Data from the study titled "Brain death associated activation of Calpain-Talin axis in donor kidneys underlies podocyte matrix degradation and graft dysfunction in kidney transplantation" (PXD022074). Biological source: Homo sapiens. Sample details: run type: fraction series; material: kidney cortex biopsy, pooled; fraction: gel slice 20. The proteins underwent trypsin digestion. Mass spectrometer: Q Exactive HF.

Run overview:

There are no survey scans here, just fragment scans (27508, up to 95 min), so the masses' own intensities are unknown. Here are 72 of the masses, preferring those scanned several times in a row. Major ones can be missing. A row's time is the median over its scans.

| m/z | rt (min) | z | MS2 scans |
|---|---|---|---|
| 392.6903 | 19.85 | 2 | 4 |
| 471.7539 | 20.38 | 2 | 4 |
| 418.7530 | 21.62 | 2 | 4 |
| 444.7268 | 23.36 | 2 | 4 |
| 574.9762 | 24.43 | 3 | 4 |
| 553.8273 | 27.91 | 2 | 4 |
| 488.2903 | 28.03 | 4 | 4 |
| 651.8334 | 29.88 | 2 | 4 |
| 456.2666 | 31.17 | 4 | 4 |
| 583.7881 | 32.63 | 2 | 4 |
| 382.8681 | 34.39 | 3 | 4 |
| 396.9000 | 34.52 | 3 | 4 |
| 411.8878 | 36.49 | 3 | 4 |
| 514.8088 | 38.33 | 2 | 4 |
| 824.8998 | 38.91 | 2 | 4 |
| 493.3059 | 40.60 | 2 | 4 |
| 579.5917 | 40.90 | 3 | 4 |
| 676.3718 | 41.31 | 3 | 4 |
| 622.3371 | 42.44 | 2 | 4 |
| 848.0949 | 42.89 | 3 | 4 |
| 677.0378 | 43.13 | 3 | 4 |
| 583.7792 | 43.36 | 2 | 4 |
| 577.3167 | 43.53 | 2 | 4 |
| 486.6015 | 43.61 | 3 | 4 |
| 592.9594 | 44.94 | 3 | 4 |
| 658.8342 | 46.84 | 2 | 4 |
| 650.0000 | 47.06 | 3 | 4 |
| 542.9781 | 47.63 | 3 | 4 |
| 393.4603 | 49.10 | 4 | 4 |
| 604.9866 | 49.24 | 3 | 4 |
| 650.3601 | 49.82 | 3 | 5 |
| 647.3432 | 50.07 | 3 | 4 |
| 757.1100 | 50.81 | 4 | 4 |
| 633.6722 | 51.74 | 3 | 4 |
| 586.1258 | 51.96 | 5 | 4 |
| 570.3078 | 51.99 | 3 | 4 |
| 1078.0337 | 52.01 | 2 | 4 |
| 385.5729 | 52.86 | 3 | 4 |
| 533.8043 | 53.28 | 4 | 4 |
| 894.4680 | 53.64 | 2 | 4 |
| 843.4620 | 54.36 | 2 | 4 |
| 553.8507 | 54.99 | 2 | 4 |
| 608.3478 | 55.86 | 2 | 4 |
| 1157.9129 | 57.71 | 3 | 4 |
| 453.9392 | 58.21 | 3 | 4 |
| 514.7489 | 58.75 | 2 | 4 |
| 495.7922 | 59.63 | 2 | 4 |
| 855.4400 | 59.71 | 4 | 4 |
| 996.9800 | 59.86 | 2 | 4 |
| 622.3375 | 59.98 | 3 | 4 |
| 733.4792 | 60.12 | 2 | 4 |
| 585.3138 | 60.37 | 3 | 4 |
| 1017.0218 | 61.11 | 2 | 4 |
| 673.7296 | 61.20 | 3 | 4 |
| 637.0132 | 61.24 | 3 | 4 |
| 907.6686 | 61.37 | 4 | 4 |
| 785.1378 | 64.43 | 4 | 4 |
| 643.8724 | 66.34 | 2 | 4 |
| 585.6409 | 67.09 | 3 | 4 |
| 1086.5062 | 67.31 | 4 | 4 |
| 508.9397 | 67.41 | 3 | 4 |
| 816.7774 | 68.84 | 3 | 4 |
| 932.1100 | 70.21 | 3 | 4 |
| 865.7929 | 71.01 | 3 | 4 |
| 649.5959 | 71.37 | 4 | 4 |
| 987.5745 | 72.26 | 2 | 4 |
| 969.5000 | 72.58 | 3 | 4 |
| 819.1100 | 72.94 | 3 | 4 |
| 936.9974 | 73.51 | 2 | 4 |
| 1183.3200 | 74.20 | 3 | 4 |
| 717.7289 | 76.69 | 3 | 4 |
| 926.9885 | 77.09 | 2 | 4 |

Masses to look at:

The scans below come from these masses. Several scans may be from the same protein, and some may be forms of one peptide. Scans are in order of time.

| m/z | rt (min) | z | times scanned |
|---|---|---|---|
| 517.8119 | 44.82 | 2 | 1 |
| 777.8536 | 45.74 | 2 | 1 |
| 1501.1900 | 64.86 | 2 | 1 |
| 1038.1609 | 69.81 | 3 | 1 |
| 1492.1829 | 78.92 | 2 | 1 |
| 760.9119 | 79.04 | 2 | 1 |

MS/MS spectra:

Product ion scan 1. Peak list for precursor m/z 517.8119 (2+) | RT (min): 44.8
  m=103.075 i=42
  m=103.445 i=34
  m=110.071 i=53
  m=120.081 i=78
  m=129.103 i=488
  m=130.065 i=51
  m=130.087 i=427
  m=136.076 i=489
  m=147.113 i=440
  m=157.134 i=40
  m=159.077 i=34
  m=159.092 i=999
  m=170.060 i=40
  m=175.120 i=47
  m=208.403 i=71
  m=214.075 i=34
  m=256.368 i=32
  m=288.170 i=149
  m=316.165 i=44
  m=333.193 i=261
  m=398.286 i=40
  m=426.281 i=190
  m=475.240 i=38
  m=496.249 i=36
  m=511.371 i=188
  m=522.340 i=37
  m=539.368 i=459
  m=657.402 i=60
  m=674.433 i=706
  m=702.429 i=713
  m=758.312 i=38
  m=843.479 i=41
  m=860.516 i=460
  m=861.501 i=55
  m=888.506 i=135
Labelled peaks:
y1-18: 129.103
y1-17: 130.087
immonium Y: 136.076
y1: 147.113
immonium W: 159.092
y2-17: 316.165
y2: 333.193
a4: 398.286
b4: 426.281
y3: 496.249
a5: 511.371
b5-17: 522.340
b5: 539.368
a6: 674.433
b6: 702.429
a7: 860.516
b7: 888.506
Leading candidate: RLGVLYWK
Certainty: 0.98
From: Acireductone dioxygenase (ADI1, Q9BV57)

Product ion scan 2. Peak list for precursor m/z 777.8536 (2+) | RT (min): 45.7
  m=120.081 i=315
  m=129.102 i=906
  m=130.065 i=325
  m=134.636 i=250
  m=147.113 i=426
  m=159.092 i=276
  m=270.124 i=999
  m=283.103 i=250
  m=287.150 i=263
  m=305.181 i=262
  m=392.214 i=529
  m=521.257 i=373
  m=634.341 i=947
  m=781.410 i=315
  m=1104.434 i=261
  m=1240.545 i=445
Labelled peaks:
immonium F: 120.081
y1-18: 129.102
y1: 147.113
immonium W: 159.092
a2: 287.150
y3: 305.181
y4: 392.214
y5: 521.257
y6: 634.341
y7: 781.410
Leading candidate: QWNNC[Carbamidomethyl]AFLESSAK
Certainty: 0.99
From: Ras-related protein Rap-1b (RAP1B, P61224) (or a close relative)

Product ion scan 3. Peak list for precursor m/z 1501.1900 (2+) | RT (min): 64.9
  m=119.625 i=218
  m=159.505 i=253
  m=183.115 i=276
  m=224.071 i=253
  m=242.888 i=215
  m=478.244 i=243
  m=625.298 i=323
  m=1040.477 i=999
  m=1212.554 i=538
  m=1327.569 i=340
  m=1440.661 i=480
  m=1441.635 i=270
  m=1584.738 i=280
Labelled peaks:
y4: 478.244
y5: 625.298
y9: 1040.477
y11: 1212.554
y12: 1327.569
y13: 1440.661
Leading candidate: QVEVDAQQC[Carbamidomethyl]M[Oxidation]LEILDTAGTEQFTAMR selected as M+1
Certainty: 0.50
Runners-up: something else - 0.50
From: Ras-related protein Rap-1b (RAP1B, P61224) (or a close relative), if the peptide is right

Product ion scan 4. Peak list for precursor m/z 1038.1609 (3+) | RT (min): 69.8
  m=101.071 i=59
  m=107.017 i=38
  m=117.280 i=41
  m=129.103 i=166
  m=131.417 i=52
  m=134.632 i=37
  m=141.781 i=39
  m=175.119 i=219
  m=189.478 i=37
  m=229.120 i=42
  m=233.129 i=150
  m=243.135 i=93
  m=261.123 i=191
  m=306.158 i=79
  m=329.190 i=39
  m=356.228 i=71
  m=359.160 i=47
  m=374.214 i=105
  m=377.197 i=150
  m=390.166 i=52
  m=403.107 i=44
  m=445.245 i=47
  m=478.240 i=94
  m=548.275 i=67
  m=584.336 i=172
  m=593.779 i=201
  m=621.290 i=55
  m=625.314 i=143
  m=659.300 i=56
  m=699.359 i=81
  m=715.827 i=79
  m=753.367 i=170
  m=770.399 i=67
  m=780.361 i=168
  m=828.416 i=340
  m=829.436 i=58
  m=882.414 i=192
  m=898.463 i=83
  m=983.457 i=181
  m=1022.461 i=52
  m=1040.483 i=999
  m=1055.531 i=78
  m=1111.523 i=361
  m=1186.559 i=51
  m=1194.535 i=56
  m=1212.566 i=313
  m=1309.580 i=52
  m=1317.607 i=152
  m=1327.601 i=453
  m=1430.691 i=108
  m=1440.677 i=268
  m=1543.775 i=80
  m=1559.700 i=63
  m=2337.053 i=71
Labelled peaks:
immonium Q: 101.071
y1: 175.119
internal-VE: 229.120
b4(2+): 243.135
y2: 306.158
b3: 356.228
y3: 377.197
y4: 478.240
b5: 584.336
b10(2+): 593.779
y5: 625.314
b11(2+): 659.300
b6: 699.359
y6: 753.367
b7: 770.399
b13(2+): 780.361
y7: 882.414
b8: 898.463
y8: 983.457
y9-18: 1022.461
y9: 1040.483
y10: 1111.523
b10: 1186.559
y11-18: 1194.535
y11: 1212.566
y12-18: 1309.580
b11: 1317.607
y12: 1327.601
b12: 1430.691
y13: 1440.677
b13: 1559.700
Leading candidate: KQVEVDAQQC[Carbamidomethyl]MLEILDTAGTEQFTAMR
Certainty: 0.99
From: Ras-related protein Rap-1b (RAP1B, P61224)

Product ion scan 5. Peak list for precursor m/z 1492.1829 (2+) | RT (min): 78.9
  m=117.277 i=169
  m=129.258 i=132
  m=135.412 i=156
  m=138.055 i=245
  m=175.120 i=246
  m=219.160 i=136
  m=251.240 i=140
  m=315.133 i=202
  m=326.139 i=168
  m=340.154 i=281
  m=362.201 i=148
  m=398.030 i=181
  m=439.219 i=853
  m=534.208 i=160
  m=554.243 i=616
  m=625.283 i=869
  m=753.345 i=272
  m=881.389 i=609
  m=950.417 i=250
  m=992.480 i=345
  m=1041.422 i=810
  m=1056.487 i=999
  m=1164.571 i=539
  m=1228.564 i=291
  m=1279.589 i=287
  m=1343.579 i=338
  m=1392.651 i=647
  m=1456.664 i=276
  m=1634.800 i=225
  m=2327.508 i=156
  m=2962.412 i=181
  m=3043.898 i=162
Labelled peaks:
y1: 175.120
b3: 340.154
b4: 439.219
internal-C[Carbamidomethyl]MLE: 534.208
b5: 554.243
b6: 625.283
b7: 753.345
b8: 881.389
y9-64: 992.480
b9: 1041.422
y9: 1056.487
y11-64: 1164.571
y11: 1228.564
y12-64: 1279.589
y12: 1343.579
y13: 1456.664
y15-64: 1634.800
Leading candidate: [Gln->pyro-Glu]-QVEVDAQQC[Carbamidomethyl]MLEILDTAGTEQFTAM[Oxidation]R
Certainty: 0.90
From: Ras-related protein Rap-1b (RAP1B, P61224) (or a close relative)

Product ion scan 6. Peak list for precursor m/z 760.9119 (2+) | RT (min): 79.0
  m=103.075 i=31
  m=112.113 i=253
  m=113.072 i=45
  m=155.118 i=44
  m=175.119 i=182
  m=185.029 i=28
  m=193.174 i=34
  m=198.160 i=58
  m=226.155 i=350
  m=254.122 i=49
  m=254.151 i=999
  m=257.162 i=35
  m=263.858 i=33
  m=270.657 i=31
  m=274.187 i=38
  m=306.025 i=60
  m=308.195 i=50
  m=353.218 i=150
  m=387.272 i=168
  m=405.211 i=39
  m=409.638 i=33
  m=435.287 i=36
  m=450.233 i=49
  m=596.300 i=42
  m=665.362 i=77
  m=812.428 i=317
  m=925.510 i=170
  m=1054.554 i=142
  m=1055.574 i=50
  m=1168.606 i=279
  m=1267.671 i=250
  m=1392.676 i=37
Labelled peaks:
a1: 112.113
y1: 175.119
a2: 226.155
b2: 254.151
y2-17: 257.162
y2: 274.187
b3: 353.218
y3: 387.272
b4-17: 450.233
b5: 596.300
y5: 665.362
y6: 812.428
y7: 925.510
y8: 1054.554
y9: 1168.606
y10: 1267.671
Leading candidate: [Delta:H(2)C(2)]-INVNEIFYDLVR
Certainty: 0.80
Runners-up: something else - 0.20
From: Ras-related protein Rap-1b (RAP1B, P61224) (or a close relative), if the peptide is right

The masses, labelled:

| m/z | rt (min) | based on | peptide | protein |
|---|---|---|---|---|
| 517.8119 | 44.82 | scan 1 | RLGVLYWK | ADI1 |
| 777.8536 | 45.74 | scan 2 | QWNNC[Carbamidomethyl]AFLESSAK | RAP1B (or a close relative) |
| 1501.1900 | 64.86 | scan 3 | QVEVDAQQC[Carbamidomethyl]M[Oxidation]LEILDTAGTEQFTAMR selected as M+1 (only a guess) | RAP1B (or a close relative), if the peptide is right |
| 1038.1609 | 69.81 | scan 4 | KQVEVDAQQC[Carbamidomethyl]MLEILDTAGTEQFTAMR | RAP1B |
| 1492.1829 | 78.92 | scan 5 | [Gln->pyro-Glu]-QVEVDAQQC[Carbamidomethyl]MLEILDTAGTEQFTAM[Oxidation]R | RAP1B (or a close relative) |
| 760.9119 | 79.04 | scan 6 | [Delta:H(2)C(2)]-INVNEIFYDLVR (uncertain) | RAP1B (or a close relative), if the peptide is right |

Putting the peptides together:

- Scans 2, 4 and 5: 3 peptides of Ras-related protein Rap-1b (RAP1B, P61224). These scans cover residues 42-68 and 137-149 of its 184 residues. 2 of the peptides could also come from a close relative. Scans 3 and 6 may belong here too.